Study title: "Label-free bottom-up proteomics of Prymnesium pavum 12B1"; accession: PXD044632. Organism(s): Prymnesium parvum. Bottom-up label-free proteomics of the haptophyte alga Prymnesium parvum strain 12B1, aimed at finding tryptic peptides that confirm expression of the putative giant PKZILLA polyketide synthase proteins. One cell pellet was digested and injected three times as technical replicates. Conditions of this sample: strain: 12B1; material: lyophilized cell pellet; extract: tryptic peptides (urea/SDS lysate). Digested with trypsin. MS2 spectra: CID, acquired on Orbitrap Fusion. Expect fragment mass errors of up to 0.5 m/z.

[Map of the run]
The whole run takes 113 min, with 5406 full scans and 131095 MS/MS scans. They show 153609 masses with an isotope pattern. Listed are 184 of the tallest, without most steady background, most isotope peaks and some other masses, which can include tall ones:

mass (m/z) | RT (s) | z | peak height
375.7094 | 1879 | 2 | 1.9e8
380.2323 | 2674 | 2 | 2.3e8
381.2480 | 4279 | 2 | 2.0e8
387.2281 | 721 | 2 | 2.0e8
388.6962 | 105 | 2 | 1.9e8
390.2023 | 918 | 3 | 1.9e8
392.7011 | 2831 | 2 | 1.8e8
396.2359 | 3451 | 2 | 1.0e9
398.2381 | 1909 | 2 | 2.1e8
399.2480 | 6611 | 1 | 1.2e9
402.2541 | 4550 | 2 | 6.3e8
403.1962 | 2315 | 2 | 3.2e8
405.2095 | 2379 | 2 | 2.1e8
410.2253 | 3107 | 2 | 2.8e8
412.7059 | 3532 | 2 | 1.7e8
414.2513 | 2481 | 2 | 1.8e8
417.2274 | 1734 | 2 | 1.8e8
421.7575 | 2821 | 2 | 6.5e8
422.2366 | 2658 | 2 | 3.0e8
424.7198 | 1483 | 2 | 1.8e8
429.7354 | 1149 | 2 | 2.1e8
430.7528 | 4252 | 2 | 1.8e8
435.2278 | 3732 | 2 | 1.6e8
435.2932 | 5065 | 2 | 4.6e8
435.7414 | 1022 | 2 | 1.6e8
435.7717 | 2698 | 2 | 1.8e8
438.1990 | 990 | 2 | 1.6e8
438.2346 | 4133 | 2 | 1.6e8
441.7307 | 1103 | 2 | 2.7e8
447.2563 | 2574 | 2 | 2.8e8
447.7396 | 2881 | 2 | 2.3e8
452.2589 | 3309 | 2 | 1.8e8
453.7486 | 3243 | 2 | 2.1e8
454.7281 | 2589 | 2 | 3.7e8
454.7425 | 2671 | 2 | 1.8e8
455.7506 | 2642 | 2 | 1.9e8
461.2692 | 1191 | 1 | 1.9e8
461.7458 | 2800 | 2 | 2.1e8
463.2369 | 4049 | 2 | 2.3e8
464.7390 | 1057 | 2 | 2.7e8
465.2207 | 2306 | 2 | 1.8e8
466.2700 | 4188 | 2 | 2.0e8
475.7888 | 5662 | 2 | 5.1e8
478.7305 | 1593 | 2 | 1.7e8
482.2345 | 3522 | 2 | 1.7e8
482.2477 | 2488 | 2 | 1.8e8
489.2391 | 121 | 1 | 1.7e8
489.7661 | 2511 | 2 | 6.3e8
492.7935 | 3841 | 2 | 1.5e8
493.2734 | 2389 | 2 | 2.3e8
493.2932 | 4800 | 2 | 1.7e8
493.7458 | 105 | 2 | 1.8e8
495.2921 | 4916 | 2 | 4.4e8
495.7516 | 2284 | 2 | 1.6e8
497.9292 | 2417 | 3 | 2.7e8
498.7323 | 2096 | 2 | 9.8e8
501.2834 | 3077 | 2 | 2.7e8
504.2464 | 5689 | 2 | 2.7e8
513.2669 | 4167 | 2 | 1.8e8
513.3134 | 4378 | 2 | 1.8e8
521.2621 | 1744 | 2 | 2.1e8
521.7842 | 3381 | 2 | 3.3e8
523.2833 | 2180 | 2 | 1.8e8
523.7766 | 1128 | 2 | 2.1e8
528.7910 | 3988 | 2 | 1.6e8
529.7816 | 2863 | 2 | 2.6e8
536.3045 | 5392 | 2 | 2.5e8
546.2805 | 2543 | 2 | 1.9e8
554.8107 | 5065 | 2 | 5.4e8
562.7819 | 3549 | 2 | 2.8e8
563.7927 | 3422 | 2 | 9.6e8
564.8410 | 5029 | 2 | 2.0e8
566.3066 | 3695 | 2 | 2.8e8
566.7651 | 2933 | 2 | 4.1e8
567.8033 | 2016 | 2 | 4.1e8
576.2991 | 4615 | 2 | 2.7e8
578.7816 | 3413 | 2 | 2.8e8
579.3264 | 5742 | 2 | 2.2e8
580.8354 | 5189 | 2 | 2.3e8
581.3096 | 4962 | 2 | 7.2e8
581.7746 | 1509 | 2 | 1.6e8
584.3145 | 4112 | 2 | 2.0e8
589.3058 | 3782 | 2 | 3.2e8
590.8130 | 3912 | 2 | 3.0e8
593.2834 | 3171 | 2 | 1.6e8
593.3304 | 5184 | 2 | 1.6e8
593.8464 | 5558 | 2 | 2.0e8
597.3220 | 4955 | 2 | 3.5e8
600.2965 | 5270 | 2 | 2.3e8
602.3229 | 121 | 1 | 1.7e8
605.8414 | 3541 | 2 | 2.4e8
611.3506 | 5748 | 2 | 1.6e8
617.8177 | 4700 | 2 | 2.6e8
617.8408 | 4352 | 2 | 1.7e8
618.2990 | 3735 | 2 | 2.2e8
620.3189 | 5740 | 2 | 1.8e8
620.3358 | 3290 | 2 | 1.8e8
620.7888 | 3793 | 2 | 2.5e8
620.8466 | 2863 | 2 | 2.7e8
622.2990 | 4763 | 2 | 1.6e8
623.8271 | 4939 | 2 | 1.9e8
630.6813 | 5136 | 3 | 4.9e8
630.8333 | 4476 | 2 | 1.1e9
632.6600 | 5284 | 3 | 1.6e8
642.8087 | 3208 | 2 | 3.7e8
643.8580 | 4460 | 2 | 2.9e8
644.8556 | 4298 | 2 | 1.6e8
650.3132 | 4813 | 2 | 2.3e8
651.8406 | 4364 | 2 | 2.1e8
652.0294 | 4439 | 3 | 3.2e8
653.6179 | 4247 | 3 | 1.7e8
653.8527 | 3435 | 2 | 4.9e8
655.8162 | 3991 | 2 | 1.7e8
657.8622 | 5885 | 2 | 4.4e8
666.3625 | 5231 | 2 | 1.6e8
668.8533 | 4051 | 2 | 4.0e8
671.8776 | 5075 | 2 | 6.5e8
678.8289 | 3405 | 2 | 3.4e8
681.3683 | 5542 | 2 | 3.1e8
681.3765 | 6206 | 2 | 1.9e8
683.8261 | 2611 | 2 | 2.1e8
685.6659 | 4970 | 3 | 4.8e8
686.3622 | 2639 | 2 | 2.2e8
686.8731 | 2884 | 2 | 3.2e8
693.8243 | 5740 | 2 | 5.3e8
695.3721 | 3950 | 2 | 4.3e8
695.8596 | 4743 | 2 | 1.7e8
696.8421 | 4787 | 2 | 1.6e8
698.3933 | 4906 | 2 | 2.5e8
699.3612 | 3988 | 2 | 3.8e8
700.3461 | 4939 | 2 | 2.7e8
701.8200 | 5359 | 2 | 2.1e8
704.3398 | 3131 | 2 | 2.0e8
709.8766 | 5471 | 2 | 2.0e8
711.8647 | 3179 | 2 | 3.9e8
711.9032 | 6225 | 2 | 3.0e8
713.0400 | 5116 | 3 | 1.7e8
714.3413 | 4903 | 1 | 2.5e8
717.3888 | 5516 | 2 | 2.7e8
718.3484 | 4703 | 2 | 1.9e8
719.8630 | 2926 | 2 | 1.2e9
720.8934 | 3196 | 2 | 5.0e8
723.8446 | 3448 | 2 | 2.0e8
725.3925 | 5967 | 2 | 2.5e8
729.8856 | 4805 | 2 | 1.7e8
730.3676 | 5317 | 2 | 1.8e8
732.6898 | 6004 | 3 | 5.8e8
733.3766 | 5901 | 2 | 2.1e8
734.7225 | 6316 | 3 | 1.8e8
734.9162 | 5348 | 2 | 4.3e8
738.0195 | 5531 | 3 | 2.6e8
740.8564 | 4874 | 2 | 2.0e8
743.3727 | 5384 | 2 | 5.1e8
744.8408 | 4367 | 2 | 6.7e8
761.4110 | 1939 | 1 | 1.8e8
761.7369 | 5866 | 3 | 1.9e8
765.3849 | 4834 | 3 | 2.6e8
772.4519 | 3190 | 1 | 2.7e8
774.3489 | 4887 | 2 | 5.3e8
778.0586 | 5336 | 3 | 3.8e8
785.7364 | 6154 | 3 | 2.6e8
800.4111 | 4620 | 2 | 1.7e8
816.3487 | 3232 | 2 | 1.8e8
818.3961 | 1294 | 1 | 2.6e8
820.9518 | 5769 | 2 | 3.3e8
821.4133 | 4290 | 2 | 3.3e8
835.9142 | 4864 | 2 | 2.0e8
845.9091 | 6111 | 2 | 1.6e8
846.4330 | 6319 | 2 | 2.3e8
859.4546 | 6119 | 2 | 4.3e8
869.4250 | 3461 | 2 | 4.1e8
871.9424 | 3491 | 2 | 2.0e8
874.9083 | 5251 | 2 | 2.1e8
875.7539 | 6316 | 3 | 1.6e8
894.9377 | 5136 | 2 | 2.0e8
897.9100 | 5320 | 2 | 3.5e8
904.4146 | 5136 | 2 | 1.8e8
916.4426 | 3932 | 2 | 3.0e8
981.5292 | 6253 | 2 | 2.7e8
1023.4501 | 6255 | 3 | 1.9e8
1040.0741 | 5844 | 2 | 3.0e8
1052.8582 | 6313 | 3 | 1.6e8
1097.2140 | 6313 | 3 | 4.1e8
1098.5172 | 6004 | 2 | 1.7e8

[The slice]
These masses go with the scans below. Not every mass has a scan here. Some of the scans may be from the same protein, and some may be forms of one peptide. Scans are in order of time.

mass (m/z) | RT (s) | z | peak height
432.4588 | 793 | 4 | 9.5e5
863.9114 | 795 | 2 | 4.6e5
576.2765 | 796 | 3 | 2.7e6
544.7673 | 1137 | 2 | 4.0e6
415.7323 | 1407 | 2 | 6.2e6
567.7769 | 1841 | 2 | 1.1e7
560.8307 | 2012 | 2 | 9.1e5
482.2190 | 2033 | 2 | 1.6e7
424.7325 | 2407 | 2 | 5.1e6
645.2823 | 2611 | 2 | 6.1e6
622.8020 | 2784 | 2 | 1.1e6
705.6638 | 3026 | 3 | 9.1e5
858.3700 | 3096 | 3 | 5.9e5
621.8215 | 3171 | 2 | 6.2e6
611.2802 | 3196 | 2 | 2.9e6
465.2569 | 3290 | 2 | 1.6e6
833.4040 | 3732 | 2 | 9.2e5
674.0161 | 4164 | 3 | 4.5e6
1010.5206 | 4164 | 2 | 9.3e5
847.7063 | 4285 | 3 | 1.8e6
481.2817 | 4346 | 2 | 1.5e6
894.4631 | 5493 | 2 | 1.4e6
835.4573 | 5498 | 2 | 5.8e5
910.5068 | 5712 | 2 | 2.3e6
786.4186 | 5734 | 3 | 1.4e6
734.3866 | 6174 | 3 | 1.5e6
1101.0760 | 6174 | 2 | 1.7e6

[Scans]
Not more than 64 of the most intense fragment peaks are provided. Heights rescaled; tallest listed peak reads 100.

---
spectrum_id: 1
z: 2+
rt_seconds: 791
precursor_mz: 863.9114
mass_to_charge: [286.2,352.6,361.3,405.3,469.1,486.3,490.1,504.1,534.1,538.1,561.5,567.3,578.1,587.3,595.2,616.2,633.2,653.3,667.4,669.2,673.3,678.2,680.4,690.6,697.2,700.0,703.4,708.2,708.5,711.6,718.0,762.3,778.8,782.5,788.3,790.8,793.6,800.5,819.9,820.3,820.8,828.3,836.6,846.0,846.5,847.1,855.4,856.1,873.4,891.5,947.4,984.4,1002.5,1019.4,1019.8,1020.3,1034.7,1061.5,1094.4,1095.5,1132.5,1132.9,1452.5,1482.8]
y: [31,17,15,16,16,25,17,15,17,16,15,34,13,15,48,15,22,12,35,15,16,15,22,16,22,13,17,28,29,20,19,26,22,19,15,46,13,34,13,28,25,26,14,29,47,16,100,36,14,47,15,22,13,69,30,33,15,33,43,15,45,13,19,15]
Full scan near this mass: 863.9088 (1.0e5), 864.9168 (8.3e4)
Call: AVGETHIKEENNEEK (0.99)
From: LOV domain-containing protein (AB1Y20_009768, A0AB34K2J2)
What each peak is: 405.3 y3, 567.3 y9^2 or a6, 595.2 b6, 616.2 y5-NH3, 633.2 y5, 708.2 b7, 762.3 y6, 778.8 y13^2, 790.8 b14^2, 828.3 y14^2, 836.6 b8, 891.5 y7, 947.4 b9-H2O, 1019.4 y8, 1094.4 b10, 1095.5 b10+i, 1132.5 y9

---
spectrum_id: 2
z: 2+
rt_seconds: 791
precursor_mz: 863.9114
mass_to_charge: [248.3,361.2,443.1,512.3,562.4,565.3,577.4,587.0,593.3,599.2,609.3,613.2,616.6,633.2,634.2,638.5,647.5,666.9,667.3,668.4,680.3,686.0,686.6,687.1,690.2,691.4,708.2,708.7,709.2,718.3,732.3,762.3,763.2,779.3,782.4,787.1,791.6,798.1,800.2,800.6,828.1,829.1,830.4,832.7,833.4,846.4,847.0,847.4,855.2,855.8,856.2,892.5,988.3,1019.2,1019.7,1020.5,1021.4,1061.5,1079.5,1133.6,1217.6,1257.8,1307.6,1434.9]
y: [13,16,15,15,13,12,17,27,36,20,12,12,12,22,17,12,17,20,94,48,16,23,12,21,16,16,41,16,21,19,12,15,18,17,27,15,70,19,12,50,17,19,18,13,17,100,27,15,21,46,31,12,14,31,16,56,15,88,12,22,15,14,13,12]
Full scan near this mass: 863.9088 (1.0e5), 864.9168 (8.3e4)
Same precursor as scan 1 and at about the same time. Shared peaks include scan 1's b7, y5, y6 and y8.
Call: AVGETHIKEENNEEK (0.90)
From: LOV domain-containing protein (AB1Y20_009768, A0AB34K2J2)
What each peak is: 633.2 y5, 686.0 y11^2, 690.2 b7-H2O, 708.2 b7, 762.3 y6, 855.8 prec-NH3^2, 1019.2 y8

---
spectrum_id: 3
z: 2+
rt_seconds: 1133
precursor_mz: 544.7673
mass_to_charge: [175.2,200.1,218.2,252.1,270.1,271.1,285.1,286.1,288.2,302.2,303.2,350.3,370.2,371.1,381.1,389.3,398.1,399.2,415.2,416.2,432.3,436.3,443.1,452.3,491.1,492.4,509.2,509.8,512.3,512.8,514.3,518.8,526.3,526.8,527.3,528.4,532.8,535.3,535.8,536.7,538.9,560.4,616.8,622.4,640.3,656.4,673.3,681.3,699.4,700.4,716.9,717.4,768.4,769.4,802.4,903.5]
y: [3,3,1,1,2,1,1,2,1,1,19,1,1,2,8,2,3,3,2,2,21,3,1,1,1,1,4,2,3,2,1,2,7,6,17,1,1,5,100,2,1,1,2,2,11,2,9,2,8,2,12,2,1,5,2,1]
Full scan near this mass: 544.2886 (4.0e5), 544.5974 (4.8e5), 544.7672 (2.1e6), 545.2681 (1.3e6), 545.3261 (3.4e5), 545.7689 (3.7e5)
Call: QGTEQLEQR (0.99)
From: LOV domain-containing protein (AB1Y20_009768, A0AB34K2J2)
What each peak is: 175.2 y1, 303.2 y2, 398.1 b4-H2O, 399.2 b4-NH3, 416.2 b4, 432.3 y3, 526.3 b5-H2O, 527.3 y4-H2O or b5-NH3, 535.8 prec-H2O^2, 640.3 b6-NH3, 673.3 y5, 769.4 b7-NH3, 802.4 y6

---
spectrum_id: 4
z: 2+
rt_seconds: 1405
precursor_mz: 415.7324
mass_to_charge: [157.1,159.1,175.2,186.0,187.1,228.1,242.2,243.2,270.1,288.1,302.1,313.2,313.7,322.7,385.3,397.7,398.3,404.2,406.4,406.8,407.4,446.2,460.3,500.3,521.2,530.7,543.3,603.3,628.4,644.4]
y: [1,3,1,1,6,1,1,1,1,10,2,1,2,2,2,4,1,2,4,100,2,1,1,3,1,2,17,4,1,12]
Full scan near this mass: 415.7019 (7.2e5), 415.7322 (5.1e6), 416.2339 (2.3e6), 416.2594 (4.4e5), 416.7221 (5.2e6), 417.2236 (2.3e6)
Call: DATPVTVK (0.60)
From: LOV domain-containing protein (AB1Y20_009768, A0AB34K2J2), if the peptide is right
What each peak is: 159.1 a2, 187.1 b2, 288.1 b3, 322.7 y6^2, 406.8 prec-H2O^2, 543.3 y5, 644.4 y6

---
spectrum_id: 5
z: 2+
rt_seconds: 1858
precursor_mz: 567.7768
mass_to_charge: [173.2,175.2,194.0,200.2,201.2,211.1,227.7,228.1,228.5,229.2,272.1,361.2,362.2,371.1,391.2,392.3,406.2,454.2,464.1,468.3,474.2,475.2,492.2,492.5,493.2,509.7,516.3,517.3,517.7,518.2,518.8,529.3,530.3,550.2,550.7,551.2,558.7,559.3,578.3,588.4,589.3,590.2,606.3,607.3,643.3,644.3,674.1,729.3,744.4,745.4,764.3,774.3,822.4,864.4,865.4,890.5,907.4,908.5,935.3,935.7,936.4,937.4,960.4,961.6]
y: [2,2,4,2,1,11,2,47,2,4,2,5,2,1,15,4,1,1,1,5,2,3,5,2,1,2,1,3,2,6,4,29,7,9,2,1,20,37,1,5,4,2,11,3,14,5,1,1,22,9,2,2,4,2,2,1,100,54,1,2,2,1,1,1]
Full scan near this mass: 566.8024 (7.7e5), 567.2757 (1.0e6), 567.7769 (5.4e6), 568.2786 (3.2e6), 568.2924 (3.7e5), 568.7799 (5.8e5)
Call: VQYTNPAGER (0.99)
From: LOV domain-containing protein (AB1Y20_009768, A0AB34K2J2)
What each peak is: 175.2 y1, 211.1 b2-NH3, 228.1 b2, 361.2 y3, 391.2 b3, 392.3 b3+i, 475.2 b4-NH3, 492.2 b4, 518.2 y9^2, 529.3 y5, 530.3 y5+i, 558.7 prec-H2O^2, 588.4 b5-H2O, 606.3 b5, 607.3 b5+i, 643.3 y6, 644.3 y6+i, 744.4 y7, 745.4 y7+i, 907.4 y8, 908.5 y8+i

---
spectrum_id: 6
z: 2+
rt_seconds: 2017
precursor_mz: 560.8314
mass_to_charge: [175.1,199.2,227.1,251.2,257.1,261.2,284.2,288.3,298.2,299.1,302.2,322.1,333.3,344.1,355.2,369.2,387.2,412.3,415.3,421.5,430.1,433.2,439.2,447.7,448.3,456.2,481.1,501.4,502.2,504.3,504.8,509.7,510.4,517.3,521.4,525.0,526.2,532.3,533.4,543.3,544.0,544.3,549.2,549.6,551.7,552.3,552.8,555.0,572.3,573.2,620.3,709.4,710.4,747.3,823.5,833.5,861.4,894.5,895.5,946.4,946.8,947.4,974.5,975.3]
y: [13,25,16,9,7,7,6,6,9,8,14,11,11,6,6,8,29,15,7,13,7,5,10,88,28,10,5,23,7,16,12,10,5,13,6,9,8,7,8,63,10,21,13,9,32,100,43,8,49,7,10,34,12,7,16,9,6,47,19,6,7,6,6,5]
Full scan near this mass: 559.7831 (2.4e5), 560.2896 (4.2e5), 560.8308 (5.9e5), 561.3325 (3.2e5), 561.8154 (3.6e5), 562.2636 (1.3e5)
Call: LIANHANVLR (0.99)
From: LOV domain-containing protein (AB1Y20_009768, A0AB34K2J2)
What each peak is: 175.1 y1, 199.2 a2, 227.1 b2, 288.3 y2, 298.2 b3, 355.2 y6^2, 369.2 y3-H2O, 387.2 y3, 412.3 b4, 447.7 y8^2, 501.4 y4, 502.2 y4+i, 504.3 y9^2, 532.3 b5-NH3, 549.2 b5, 552.3 prec-H2O^2, 572.3 y5, 573.2 y5+i, 620.3 b6, 709.4 y6, 710.4 y6+i, 823.5 y7, 833.5 b8, 894.5 y8, 895.5 y8+i, 946.4 b9

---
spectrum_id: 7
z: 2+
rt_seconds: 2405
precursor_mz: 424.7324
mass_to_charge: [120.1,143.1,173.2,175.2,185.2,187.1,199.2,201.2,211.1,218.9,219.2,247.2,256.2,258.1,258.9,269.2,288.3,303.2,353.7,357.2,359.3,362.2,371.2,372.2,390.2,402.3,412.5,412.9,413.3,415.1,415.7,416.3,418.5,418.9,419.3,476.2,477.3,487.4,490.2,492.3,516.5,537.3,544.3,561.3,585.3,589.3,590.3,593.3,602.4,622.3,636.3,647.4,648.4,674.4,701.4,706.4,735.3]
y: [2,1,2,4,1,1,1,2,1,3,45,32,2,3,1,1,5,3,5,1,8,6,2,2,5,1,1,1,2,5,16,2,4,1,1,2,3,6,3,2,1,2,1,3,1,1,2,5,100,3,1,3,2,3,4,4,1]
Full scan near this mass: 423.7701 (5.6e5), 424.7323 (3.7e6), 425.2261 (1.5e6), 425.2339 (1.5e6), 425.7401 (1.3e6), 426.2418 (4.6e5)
Call: FVDQALR (0.99)
From: LOV domain-containing protein (AB1Y20_009768, A0AB34K2J2)
What each peak is: 175.2 y1, 219.2 a2, 247.2 b2, 288.3 y2, 359.3 y3, 362.2 b3, 415.7 prec-H2O^2, 487.4 y4, 490.2 b4, 561.3 b5, 602.4 y5, 674.4 b6, 701.4 y6

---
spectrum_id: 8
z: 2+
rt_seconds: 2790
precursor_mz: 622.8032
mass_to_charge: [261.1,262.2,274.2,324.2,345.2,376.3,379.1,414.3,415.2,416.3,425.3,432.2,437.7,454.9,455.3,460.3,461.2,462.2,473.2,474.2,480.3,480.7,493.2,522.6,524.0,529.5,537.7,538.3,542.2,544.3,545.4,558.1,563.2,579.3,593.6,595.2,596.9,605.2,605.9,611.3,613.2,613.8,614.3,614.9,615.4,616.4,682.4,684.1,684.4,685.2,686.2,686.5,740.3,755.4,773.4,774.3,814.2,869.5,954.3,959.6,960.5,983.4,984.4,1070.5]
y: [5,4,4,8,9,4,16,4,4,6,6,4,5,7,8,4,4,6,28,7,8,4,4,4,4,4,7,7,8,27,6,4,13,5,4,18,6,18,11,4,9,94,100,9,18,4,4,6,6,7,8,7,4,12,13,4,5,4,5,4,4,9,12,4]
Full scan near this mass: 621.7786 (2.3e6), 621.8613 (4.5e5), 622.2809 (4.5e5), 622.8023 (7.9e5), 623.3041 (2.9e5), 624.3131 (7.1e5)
Call: QPDMSAAAGAAVR (0.99)
From: LOV domain-containing protein (AB1Y20_009768, A0AB34K2J2)
What each peak is: 274.2 y2, 324.2 b3-NH3, 345.2 y3, 416.3 y4, 455.3 y5-H2O, 473.2 y5, 474.2 y5+i, 542.2 b5-NH3, 544.3 y6, 545.4 y6+i, 613.2 b6-NH3, 613.8 prec-H2O^2, 615.4 y7, 616.4 y7+i, 686.5 y8, 755.4 y9-H2O or b8-NH3, 773.4 y9, 774.3 y9+i, 954.3 b11-NH3, 1070.5 b12

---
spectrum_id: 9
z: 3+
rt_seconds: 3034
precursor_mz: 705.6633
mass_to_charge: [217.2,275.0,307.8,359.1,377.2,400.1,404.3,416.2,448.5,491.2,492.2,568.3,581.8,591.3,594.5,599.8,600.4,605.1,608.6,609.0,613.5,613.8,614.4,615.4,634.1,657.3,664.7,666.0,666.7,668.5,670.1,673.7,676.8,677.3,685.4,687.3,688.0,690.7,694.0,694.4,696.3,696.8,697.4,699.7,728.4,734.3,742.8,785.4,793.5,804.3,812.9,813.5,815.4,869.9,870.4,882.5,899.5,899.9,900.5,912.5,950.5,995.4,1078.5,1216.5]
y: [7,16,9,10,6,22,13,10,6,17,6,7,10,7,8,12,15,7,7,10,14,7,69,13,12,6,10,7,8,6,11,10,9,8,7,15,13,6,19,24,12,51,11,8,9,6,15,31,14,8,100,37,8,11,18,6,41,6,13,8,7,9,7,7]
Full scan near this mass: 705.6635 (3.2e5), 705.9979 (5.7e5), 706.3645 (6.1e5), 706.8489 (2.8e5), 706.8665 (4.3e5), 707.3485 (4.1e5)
Call: DTC[Carbamidomethyl]NPSADKNINGNPLTQR (0.99)
From: LOV domain-containing protein (AB1Y20_009768, A0AB34K2J2)
What each peak is: 217.2 b2, 307.8 y5^2, 359.1 b3-H2O, 377.2 b3, 404.3 y3, 491.2 b4, 492.2 b4+i, 599.8 b11-H2O^2, 609.0 b11^2, 614.4 y5, 615.4 y5+i, 666.0 b12^2, 694.4 b13^2, 699.7 prec-H2O^3, 728.4 y6, 785.4 y7, 812.9 y15^2, 870.4 y16^2, 882.5 y8-NH3, 899.5 y8, 1216.5 b11

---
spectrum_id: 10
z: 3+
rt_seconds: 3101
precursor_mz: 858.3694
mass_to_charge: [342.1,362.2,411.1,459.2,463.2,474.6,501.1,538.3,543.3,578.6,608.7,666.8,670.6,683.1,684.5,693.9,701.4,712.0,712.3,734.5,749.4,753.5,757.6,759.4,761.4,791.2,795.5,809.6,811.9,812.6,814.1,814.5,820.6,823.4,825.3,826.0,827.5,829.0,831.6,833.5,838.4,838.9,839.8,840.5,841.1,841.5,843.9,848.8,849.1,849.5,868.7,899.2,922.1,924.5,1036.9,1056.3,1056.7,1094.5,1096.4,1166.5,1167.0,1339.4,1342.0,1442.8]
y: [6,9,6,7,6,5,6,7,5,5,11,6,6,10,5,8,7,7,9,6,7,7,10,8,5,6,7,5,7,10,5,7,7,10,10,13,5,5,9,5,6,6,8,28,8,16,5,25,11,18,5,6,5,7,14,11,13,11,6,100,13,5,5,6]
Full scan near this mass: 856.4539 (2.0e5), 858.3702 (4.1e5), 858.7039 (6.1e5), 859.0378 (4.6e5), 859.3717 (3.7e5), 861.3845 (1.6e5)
Call: IQGSDM[Oxidation]EM[Oxidation]PGRPADMSTSTATAMR (0.85)
From: LOV domain-containing protein (AB1Y20_009768, A0AB34K2J2)
What each peak is: 670.6 y13^2, 759.4 b14^2 or b7-H2O, 825.3 y16^2 or b15^2, 838.4 y8, 899.2 y17^2, 924.5 b8, 1036.9 y19^2, 1056.7 y10, 1094.5 y20^2, 1166.5 y22^2

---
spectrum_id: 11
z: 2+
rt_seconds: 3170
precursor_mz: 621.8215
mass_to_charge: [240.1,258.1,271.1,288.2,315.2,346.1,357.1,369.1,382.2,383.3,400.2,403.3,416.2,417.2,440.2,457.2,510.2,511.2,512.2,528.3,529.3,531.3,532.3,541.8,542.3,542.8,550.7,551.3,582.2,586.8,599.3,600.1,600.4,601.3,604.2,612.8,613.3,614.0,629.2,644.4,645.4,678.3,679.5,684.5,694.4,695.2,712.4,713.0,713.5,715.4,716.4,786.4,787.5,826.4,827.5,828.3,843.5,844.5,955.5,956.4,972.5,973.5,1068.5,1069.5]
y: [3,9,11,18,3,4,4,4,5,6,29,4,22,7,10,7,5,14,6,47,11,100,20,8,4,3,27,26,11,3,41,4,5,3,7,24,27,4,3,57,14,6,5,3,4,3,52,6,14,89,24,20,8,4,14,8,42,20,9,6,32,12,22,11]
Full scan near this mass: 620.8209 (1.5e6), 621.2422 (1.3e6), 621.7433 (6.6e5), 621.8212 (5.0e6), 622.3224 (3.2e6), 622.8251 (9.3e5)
Call: AAQEGAALDQLR (0.99)
From: LOV domain-containing protein (AB1Y20_009768, A0AB34K2J2)
What each peak is: 271.1 b3, 288.2 y2, 382.2 b4-H2O, 383.3 b4-NH3, 400.2 b4, 416.2 y3, 417.2 y3+i, 440.2 b5-NH3, 457.2 b5, 510.2 b6-H2O, 511.2 b6-NH3, 512.2 b6-NH3+i, 528.3 b6, 529.3 b6+i, 531.3 y4, 532.3 y4+i, 582.2 b7-NH3, 599.3 b7, 612.8 prec-H2O^2, 644.4 y5, 645.4 y5+i, 684.5 a8, 694.4 b8-H2O, 712.4 b8, 715.4 y6, 716.4 y6+i, 786.4 y7, 787.5 y7+i, 826.4 y8-NH3, 827.5 b9, 828.3 b9+i, 843.5 y8, 844.5 y8+i, 955.5 b10, 956.4 b10+i, 972.5 y9, 973.5 y9+i, 1068.5 b11, 1069.5 b11+i

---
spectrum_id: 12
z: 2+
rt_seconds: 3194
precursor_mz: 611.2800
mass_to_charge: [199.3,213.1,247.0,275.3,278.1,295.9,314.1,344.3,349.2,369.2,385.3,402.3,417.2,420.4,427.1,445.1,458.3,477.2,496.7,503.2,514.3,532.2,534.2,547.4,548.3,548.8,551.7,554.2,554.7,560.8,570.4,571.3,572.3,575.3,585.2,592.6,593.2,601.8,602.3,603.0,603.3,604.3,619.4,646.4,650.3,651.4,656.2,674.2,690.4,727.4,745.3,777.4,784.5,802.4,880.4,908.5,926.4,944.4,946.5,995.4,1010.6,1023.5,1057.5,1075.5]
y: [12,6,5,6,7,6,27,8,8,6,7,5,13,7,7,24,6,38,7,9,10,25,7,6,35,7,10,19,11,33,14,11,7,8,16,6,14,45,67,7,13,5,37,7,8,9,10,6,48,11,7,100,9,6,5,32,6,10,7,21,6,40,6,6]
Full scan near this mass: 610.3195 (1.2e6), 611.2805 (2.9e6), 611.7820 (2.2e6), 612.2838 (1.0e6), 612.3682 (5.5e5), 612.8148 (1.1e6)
Call: TPDMSAAAGAAMK (0.99)
From: LOV domain-containing protein (AB1Y20_009768, A0AB34K2J2)
What each peak is: 199.3 b2, 278.1 y2, 314.1 b3, 349.2 y3, 402.3 y4-H2O, 417.2 a4, 427.1 b4-H2O, 445.1 b4, 477.2 y5, 503.2 y11-H2O^2, 514.3 b5-H2O, 532.2 b5, 548.3 y6, 560.8 y12^2, 575.3 a6, 585.2 b6-H2O, 602.3 prec-H2O^2, 619.4 y7, 646.4 a7, 656.2 b7-H2O, 674.2 b7, 690.4 y8, 727.4 b8-H2O, 745.3 b8, 777.4 y9, 802.4 b9, 908.5 y10, 926.4 b11-H2O, 944.4 b11, 1023.5 y11, 1057.5 b12-H2O, 1075.5 b12

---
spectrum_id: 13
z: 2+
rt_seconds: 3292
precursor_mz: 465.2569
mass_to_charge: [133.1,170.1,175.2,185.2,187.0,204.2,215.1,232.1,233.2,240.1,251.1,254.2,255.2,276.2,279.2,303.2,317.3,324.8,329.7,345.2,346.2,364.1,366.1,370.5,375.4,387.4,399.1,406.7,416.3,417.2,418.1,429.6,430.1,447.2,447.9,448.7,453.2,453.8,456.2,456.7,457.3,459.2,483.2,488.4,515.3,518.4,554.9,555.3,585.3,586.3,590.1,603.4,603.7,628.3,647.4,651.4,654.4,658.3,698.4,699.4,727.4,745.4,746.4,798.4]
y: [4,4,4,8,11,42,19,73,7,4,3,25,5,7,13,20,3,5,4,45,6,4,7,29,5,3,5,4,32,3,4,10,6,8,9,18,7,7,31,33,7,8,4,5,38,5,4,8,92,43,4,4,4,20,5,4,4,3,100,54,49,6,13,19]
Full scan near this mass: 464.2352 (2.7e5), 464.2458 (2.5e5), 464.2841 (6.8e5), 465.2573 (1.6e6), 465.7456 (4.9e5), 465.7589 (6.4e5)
Call: AC[Carbamidomethyl]LPLVEK (0.99)
From: LOV domain-containing protein (AB1Y20_009768, A0AB34K2J2)
What each peak is: 204.2 a2, 215.1 b2-NH3, 232.1 b2, 276.2 y2, 317.3 a3, 345.2 b3, 375.4 y3, 429.6 y7^2, 456.2 prec-H2O^2, 488.4 y4, 555.3 b5, 585.3 y5, 586.3 y5+i, 654.4 b6, 698.4 y6, 699.4 y6+i

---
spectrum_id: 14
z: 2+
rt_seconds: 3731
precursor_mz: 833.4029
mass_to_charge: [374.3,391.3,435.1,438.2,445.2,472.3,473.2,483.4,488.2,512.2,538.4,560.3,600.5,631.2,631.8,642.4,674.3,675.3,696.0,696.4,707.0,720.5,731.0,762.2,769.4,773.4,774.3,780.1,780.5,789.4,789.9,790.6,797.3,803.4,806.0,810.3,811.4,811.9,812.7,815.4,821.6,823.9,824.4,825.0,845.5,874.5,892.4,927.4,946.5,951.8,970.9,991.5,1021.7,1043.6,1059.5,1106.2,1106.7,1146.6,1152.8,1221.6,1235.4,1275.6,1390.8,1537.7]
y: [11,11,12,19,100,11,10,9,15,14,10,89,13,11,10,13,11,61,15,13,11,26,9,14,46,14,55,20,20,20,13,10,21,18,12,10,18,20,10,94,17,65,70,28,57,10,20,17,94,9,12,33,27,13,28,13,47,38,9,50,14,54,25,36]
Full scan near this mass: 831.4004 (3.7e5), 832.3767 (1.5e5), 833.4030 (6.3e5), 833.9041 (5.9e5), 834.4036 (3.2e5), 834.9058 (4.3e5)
Call: KFDESLTAVDDAAQR (0.99)
From: LOV domain-containing protein (AB1Y20_009768, A0AB34K2J2)
What each peak is: 374.3 y3, 391.3 b3, 445.2 y4, 560.3 y5, 675.3 y6, 696.0 y13^2, 720.5 b6, 769.4 y14^2, 774.3 y7, 803.4 b7-H2O, 824.4 prec-H2O^2, 845.5 y8, 874.5 b8-H2O, 892.4 b8, 946.5 y9, 991.5 b9, 1059.5 y10, 1106.7 b10, 1146.6 y11, 1221.6 b11, 1275.6 y12, 1390.8 y13, 1537.7 y14

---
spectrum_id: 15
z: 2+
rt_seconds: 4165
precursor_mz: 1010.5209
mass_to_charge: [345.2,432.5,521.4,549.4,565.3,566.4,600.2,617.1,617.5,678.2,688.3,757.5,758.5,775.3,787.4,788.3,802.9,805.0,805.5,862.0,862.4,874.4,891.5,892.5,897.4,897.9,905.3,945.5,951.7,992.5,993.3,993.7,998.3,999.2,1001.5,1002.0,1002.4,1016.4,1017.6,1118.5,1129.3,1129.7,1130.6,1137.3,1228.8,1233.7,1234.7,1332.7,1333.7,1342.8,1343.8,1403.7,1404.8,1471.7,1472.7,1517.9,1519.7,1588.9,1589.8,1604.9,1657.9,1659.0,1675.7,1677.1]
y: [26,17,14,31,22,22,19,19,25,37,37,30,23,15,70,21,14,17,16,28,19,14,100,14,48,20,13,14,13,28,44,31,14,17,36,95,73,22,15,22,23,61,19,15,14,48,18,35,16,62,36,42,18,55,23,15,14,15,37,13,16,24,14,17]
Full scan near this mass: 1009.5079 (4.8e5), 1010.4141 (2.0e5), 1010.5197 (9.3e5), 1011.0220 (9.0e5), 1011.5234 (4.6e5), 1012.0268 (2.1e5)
Call: LIANHENVLNDVANASPTK (0.99)
From: LOV domain-containing protein (AB1Y20_009768, A0AB34K2J2)
What each peak is: 345.2 y3, 521.4 a5, 549.4 b5, 565.3 y11^2, 617.5 b11^2 or y6, 688.3 y7, 775.3 b7-NH3, 787.4 y8, 788.3 y8+i, 805.0 y15^2, 862.0 y16^2, 874.4 b8-NH3, 891.5 b8, 892.5 b8+i, 897.4 y17^2, 1002.0 prec-H2O^2, 1002.4 prec-NH3^2, 1016.4 y10, 1017.6 y10+i, 1118.5 b10, 1129.7 y11, 1130.6 y11+i, 1228.8 y12, 1233.7 b11, 1234.7 b11+i, 1332.7 b12, 1333.7 b12+i, 1342.8 y13, 1343.8 y13+i, 1403.7 b13, 1404.8 b13+i, 1471.7 y14, 1472.7 y14+i, 1517.9 b14, 1588.9 b15, 1657.9 b16-H2O, 1675.7 b16

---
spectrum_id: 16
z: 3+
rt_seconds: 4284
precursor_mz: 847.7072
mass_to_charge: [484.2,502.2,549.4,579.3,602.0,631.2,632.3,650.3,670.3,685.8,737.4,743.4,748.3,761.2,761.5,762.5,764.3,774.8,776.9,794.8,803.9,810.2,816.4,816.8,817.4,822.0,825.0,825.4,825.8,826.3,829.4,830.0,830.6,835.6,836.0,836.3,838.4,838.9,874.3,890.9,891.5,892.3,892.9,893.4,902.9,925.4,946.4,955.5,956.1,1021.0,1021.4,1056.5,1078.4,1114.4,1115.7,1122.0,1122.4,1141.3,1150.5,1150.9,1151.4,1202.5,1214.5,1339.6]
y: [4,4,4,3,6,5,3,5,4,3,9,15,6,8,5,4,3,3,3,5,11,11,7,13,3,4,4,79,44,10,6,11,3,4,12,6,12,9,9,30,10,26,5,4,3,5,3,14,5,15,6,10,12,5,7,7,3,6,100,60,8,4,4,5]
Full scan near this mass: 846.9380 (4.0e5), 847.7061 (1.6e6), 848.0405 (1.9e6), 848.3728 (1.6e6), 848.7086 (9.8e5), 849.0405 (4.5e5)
Relative to scan 10, this peptide measures about 31.99 Da lighter. The peaks in common include that scan's y8, y10 and y13^2. Shifted by that mass, divided by the ion's charge: scan 10's b8 to 892.3, y19^2 to 1021.0, y20^2 to 1078.4, y22^2 to 1150.5.
Call: IQGSDMEMPGRPADMSTSTATAMR (0.99)
From: LOV domain-containing protein (AB1Y20_009768, A0AB34K2J2)
What each peak is: 484.2 b5-NH3, 549.4 y5, 670.3 y13^2, 685.8 b13^2, 737.4 y7, 743.4 b14^2 or b7-H2O, 776.9 y15^2, 810.2 y23^3, 816.8 y16-NH3^2 or y16-H2O^2, 825.4 y16^2, 838.4 y8, 874.3 b8-H2O, 890.9 y17^2, 892.3 b8, 902.9 b17^2, 925.4 y9, 955.5 y18^2, 1021.0 y19^2, 1056.5 y10, 1078.4 y20^2, 1122.0 y21^2, 1150.5 y22^2, 1202.5 b11, 1214.5 y23^2, 1339.6 y13

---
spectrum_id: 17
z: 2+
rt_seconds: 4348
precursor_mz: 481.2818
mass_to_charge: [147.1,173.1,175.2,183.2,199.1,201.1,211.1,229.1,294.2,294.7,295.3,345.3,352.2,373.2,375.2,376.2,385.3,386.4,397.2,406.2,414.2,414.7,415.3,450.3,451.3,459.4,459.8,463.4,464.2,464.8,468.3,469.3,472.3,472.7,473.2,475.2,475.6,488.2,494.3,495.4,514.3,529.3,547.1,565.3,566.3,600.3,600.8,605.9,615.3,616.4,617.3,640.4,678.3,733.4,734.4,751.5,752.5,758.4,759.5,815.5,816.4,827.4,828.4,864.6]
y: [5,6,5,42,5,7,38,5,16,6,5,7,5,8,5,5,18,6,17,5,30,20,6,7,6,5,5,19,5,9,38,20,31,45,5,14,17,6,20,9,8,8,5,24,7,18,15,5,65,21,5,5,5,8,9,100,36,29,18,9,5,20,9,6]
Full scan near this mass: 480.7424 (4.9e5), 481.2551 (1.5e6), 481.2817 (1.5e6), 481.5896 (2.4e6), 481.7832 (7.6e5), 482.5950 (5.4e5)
Call: PLWAPLHK (0.99)
From: LOV domain-containing protein (AB1Y20_009768, A0AB34K2J2)
What each peak is: 147.1 y1, 183.2 a2, 211.1 b2, 397.2 b3 or y3, 450.3 b4-H2O, 468.3 b4, 472.7 prec-H2O^2, 494.3 y4, 565.3 b5 or y5, 678.3 b6, 733.4 y6-H2O, 734.4 y6-NH3, 751.5 y6, 752.5 y6+i, 815.5 b7, 816.4 b7+i, 864.6 y7

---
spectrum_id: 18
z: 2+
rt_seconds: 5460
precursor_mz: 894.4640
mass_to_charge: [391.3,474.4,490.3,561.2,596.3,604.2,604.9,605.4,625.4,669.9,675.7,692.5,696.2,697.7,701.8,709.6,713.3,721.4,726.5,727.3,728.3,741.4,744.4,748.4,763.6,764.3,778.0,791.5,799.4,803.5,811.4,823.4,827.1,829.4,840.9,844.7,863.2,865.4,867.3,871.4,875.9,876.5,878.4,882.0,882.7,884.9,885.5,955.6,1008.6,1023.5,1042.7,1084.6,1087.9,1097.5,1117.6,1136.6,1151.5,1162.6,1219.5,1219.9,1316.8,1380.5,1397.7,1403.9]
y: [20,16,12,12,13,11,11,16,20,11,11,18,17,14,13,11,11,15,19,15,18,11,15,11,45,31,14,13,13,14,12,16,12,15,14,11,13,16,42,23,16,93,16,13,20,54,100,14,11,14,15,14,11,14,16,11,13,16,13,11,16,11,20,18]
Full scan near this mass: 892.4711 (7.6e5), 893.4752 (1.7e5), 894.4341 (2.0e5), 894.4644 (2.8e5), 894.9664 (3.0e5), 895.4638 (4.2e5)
Call: QQGASAQQLLASDVFPK (0.99)
From: LOV domain-containing protein (AB1Y20_009768, A0AB34K2J2)
What each peak is: 391.3 y3, 490.3 y4, 605.4 y5, 692.5 y6, 763.6 y7, 799.4 b8, 876.5 y8, 885.5 prec-H2O^2, 1008.6 b10-NH3, 1117.6 y10, 1316.8 y12, 1397.7 b14, 1403.9 y13

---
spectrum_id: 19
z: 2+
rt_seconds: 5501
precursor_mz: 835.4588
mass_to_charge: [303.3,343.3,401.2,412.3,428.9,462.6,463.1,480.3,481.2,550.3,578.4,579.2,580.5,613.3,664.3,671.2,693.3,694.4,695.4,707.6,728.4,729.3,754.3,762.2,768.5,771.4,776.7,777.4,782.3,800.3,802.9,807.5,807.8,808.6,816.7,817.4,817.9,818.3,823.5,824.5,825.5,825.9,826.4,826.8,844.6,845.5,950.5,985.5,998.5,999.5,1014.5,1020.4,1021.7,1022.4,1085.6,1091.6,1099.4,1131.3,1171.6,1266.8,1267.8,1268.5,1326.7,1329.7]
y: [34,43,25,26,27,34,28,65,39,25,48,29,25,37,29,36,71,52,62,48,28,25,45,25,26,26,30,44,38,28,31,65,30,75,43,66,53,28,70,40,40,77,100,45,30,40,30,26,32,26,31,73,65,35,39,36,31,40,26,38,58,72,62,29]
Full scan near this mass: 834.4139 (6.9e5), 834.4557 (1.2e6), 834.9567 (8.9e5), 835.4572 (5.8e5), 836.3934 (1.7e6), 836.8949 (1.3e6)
Call: DGTQFVNVLTLHPVK with an M+2 precursor (0.85) or DGTQ[Deamidated]FVNVLTLHPVK with an M+1 precursor (0.10)
From: LOV domain-containing protein (AB1Y20_009768, A0AB34K2J2)
What each peak is for the first candidate: 343.3 y3, 480.3 y4, 807.5 y7, 825.5 prec-H2O^2, 1171.6 b11-NH3, 1266.8 y11

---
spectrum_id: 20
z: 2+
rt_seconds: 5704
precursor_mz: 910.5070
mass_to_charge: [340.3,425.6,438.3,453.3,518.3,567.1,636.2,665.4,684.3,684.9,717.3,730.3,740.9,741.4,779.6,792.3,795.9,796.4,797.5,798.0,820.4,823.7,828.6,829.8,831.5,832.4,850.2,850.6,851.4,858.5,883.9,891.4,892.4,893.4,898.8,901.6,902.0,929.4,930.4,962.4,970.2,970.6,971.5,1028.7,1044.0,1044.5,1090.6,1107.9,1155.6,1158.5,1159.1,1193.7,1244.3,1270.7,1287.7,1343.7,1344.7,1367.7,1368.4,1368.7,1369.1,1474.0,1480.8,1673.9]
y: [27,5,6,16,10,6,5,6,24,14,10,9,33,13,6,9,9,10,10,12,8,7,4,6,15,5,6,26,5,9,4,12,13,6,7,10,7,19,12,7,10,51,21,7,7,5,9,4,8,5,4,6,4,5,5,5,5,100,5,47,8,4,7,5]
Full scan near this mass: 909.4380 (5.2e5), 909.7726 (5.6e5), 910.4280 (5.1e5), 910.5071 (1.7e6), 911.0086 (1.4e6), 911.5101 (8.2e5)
Call: LLILPDGQPGVEQLAEK (0.99)
From: LOV domain-containing protein (AB1Y20_009768, A0AB34K2J2)
What each peak is: 340.3 b3, 453.3 b4, 665.4 b6, 684.3 y13^2, 717.3 y6, 740.9 y14^2, 797.5 y15^2, 850.6 b8, 851.4 b8+i, 901.6 prec-H2O^2, 929.4 b9-H2O, 930.4 b9-H2O+i, 970.6 y9, 971.5 y9+i, 1155.6 y11, 1270.7 y12, 1343.7 b13-NH3, 1344.7 b13-NH3+i, 1367.7 y13, 1474.0 b14, 1480.8 y14, 1673.9 b16

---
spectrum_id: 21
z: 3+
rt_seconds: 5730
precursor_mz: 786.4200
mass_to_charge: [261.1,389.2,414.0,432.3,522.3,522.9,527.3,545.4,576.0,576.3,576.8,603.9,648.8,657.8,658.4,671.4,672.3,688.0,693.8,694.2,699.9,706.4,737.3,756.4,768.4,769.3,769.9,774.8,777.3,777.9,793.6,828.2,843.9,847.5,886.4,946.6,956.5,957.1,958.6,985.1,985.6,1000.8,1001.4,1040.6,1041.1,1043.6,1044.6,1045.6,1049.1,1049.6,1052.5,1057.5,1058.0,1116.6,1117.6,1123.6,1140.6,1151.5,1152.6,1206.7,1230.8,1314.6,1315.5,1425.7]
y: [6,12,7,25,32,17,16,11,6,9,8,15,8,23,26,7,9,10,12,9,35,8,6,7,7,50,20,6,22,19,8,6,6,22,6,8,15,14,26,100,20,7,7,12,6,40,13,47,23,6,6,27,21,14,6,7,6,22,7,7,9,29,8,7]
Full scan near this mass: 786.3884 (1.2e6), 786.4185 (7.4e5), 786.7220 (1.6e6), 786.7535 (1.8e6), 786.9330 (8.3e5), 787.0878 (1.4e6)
Call: FLQGPQTEAQSVAVIQDTLRR (0.90)
From: LOV domain-containing protein (AB1Y20_009768, A0AB34K2J2)
What each peak is: 261.1 b2, 389.2 b3, 545.4 y4, 671.4 b6, 693.8 y12^2 or y19-H2O^3, 699.9 y19^3, 793.6 y14^2, 843.9 y15^2, 956.5 y17^2, 985.1 y18^2, 1000.8 y8, 1049.1 y19^2

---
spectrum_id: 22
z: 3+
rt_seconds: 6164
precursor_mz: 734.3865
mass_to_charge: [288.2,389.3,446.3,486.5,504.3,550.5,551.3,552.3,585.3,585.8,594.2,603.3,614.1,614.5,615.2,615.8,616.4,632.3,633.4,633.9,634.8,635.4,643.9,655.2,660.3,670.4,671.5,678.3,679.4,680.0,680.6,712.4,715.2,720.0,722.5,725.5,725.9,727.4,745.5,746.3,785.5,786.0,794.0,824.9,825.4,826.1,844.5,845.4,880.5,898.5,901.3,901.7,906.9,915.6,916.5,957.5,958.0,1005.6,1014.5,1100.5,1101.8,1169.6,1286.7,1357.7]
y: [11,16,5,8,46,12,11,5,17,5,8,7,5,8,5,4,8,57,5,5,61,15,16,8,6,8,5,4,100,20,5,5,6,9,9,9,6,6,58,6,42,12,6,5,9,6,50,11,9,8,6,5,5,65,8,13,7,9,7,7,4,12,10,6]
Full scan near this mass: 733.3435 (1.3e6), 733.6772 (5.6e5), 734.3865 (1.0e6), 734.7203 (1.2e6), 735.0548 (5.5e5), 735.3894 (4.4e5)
Call: FLQGPQTEAQSVAVIQDTLR (0.99)
From: LOV domain-containing protein (AB1Y20_009768, A0AB34K2J2)
What each peak is: 288.2 y2, 389.3 y3 or b3, 446.3 b4, 504.3 y4, 585.3 b11-H2O^2, 594.2 b11^2, 632.3 y5, 633.4 y5+i, 634.8 b12-H2O^2, 643.9 b12^2, 670.4 b13-H2O^2, 679.4 b13^2, 720.0 b14-H2O^2, 727.4 y6-H2O, 745.5 y6, 746.3 y6+i, 785.5 b15^2, 844.5 y7, 845.4 y7+i, 915.6 y8, 916.5 y8+i, 957.5 b18^2, 1100.5 b10, 1169.6 b11-H2O, 1286.7 b12, 1357.7 b13

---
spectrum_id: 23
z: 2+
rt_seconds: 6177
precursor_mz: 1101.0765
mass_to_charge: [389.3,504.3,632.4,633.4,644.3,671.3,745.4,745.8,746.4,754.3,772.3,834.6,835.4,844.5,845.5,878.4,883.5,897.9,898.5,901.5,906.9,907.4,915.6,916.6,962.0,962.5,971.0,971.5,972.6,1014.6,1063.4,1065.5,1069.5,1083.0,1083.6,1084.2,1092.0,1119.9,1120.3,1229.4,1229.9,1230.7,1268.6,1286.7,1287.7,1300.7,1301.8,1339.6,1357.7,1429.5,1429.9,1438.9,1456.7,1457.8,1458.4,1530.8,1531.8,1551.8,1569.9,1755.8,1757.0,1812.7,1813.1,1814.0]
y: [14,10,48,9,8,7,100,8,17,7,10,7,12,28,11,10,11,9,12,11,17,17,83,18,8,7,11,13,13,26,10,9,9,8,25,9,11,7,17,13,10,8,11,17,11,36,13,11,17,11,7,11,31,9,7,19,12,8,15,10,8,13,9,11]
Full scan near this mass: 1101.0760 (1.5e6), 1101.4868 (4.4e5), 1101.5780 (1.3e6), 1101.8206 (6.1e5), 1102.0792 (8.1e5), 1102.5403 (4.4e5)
Same neutral mass as scan 22, at another charge and at about the same time. The peaks in common include that scan's b12, b13, y4, y5, y6, y7 and y8.
Call: FLQGPQTEAQSVAVIQDTLR (0.99)
From: LOV domain-containing protein (AB1Y20_009768, A0AB34K2J2)
What each peak is: 389.3 y3 or b3, 504.3 y4, 632.4 y5, 633.4 y5+i, 671.3 b6, 745.4 y6, 754.3 b7-H2O, 772.3 b7, 844.5 y7, 845.5 y7+i, 878.4 y16^2, 883.5 b8-H2O, 898.5 y8-NH3, 901.5 b8, 906.9 y17^2, 915.6 y8, 916.6 y8+i, 962.0 y18-H2O^2, 971.5 y18^2, 1014.6 y9, 1083.6 y10-H2O, 1092.0 prec-H2O^2, 1268.6 b12-H2O, 1286.7 b12, 1287.7 b12+i, 1300.7 y12, 1301.8 y12+i, 1339.6 b13-H2O, 1357.7 b13, 1429.9 y13, 1456.7 b14, 1457.8 b14+i, 1530.8 y14, 1531.8 y14+i, 1551.8 b15-H2O, 1569.9 b15, 1755.8 y16, 1757.0 y16+i, 1813.1 y17 or b17

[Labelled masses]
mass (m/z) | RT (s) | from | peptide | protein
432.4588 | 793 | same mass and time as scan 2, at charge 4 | AVGETHIKEENNEEK | LOV domain-containing protein (A0AB34K2J2)
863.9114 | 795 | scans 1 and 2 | AVGETHIKEENNEEK | LOV domain-containing protein (A0AB34K2J2)
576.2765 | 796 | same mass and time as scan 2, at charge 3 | AVGETHIKEENNEEK | LOV domain-containing protein (A0AB34K2J2)
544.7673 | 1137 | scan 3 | QGTEQLEQR | LOV domain-containing protein (A0AB34K2J2)
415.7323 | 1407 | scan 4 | DATPVTVK (uncertain) | LOV domain-containing protein (A0AB34K2J2), if the peptide is right
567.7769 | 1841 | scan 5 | VQYTNPAGER | LOV domain-containing protein (A0AB34K2J2)
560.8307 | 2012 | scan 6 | LIANHANVLR | LOV domain-containing protein (A0AB34K2J2)
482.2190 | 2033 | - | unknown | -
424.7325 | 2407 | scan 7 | FVDQALR | LOV domain-containing protein (A0AB34K2J2)
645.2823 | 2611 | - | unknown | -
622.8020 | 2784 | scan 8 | QPDMSAAAGAAVR | LOV domain-containing protein (A0AB34K2J2)
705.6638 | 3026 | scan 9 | DTC[Carbamidomethyl]NPSADKNINGNPLTQR | LOV domain-containing protein (A0AB34K2J2)
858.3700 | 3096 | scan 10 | IQGSDM[Oxidation]EM[Oxidation]PGRPADMSTSTATAMR | LOV domain-containing protein (A0AB34K2J2)
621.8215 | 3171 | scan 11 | AAQEGAALDQLR | LOV domain-containing protein (A0AB34K2J2)
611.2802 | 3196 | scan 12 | TPDMSAAAGAAMK | LOV domain-containing protein (A0AB34K2J2)
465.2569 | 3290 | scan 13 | AC[Carbamidomethyl]LPLVEK | LOV domain-containing protein (A0AB34K2J2)
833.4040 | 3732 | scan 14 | KFDESLTAVDDAAQR | LOV domain-containing protein (A0AB34K2J2)
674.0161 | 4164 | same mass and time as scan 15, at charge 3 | LIANHENVLNDVANASPTK | LOV domain-containing protein (A0AB34K2J2)
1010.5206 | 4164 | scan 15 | LIANHENVLNDVANASPTK | LOV domain-containing protein (A0AB34K2J2)
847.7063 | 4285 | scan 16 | IQGSDMEMPGRPADMSTSTATAMR | LOV domain-containing protein (A0AB34K2J2)
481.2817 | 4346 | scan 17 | PLWAPLHK | LOV domain-containing protein (A0AB34K2J2)
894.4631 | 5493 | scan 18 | QQGASAQQLLASDVFPK | LOV domain-containing protein (A0AB34K2J2)
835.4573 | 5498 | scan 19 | DGTQFVNVLTLHPVK with an M+2 precursor | LOV domain-containing protein (A0AB34K2J2)
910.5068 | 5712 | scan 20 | LLILPDGQPGVEQLAEK | LOV domain-containing protein (A0AB34K2J2)
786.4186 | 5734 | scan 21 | FLQGPQTEAQSVAVIQDTLRR | LOV domain-containing protein (A0AB34K2J2)
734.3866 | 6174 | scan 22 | FLQGPQTEAQSVAVIQDTLR | LOV domain-containing protein (A0AB34K2J2)
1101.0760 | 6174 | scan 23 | FLQGPQTEAQSVAVIQDTLR | LOV domain-containing protein (A0AB34K2J2)

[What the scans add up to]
- Scans 1, 2, 3, 5, 6, 7, 8, 9, 10, 11, 12, 13, 14, 15, 16, 17, 18, 19, 20, 21, 22 and 23: 19 peptides of LOV domain-containing protein (AB1Y20_009768, A0AB34K2J2). These scans cover residues 50-59, 109-123, 142-153, 168-182, 278-294, 300-307, 388-408, 482-496, 560-567, 610-628, 651-667, 690-713, 755-764, 854-866, 955-961, 972-980, 1014-1026 and 1075-1093 of its 3658 residues. Scan 4 may belong here too.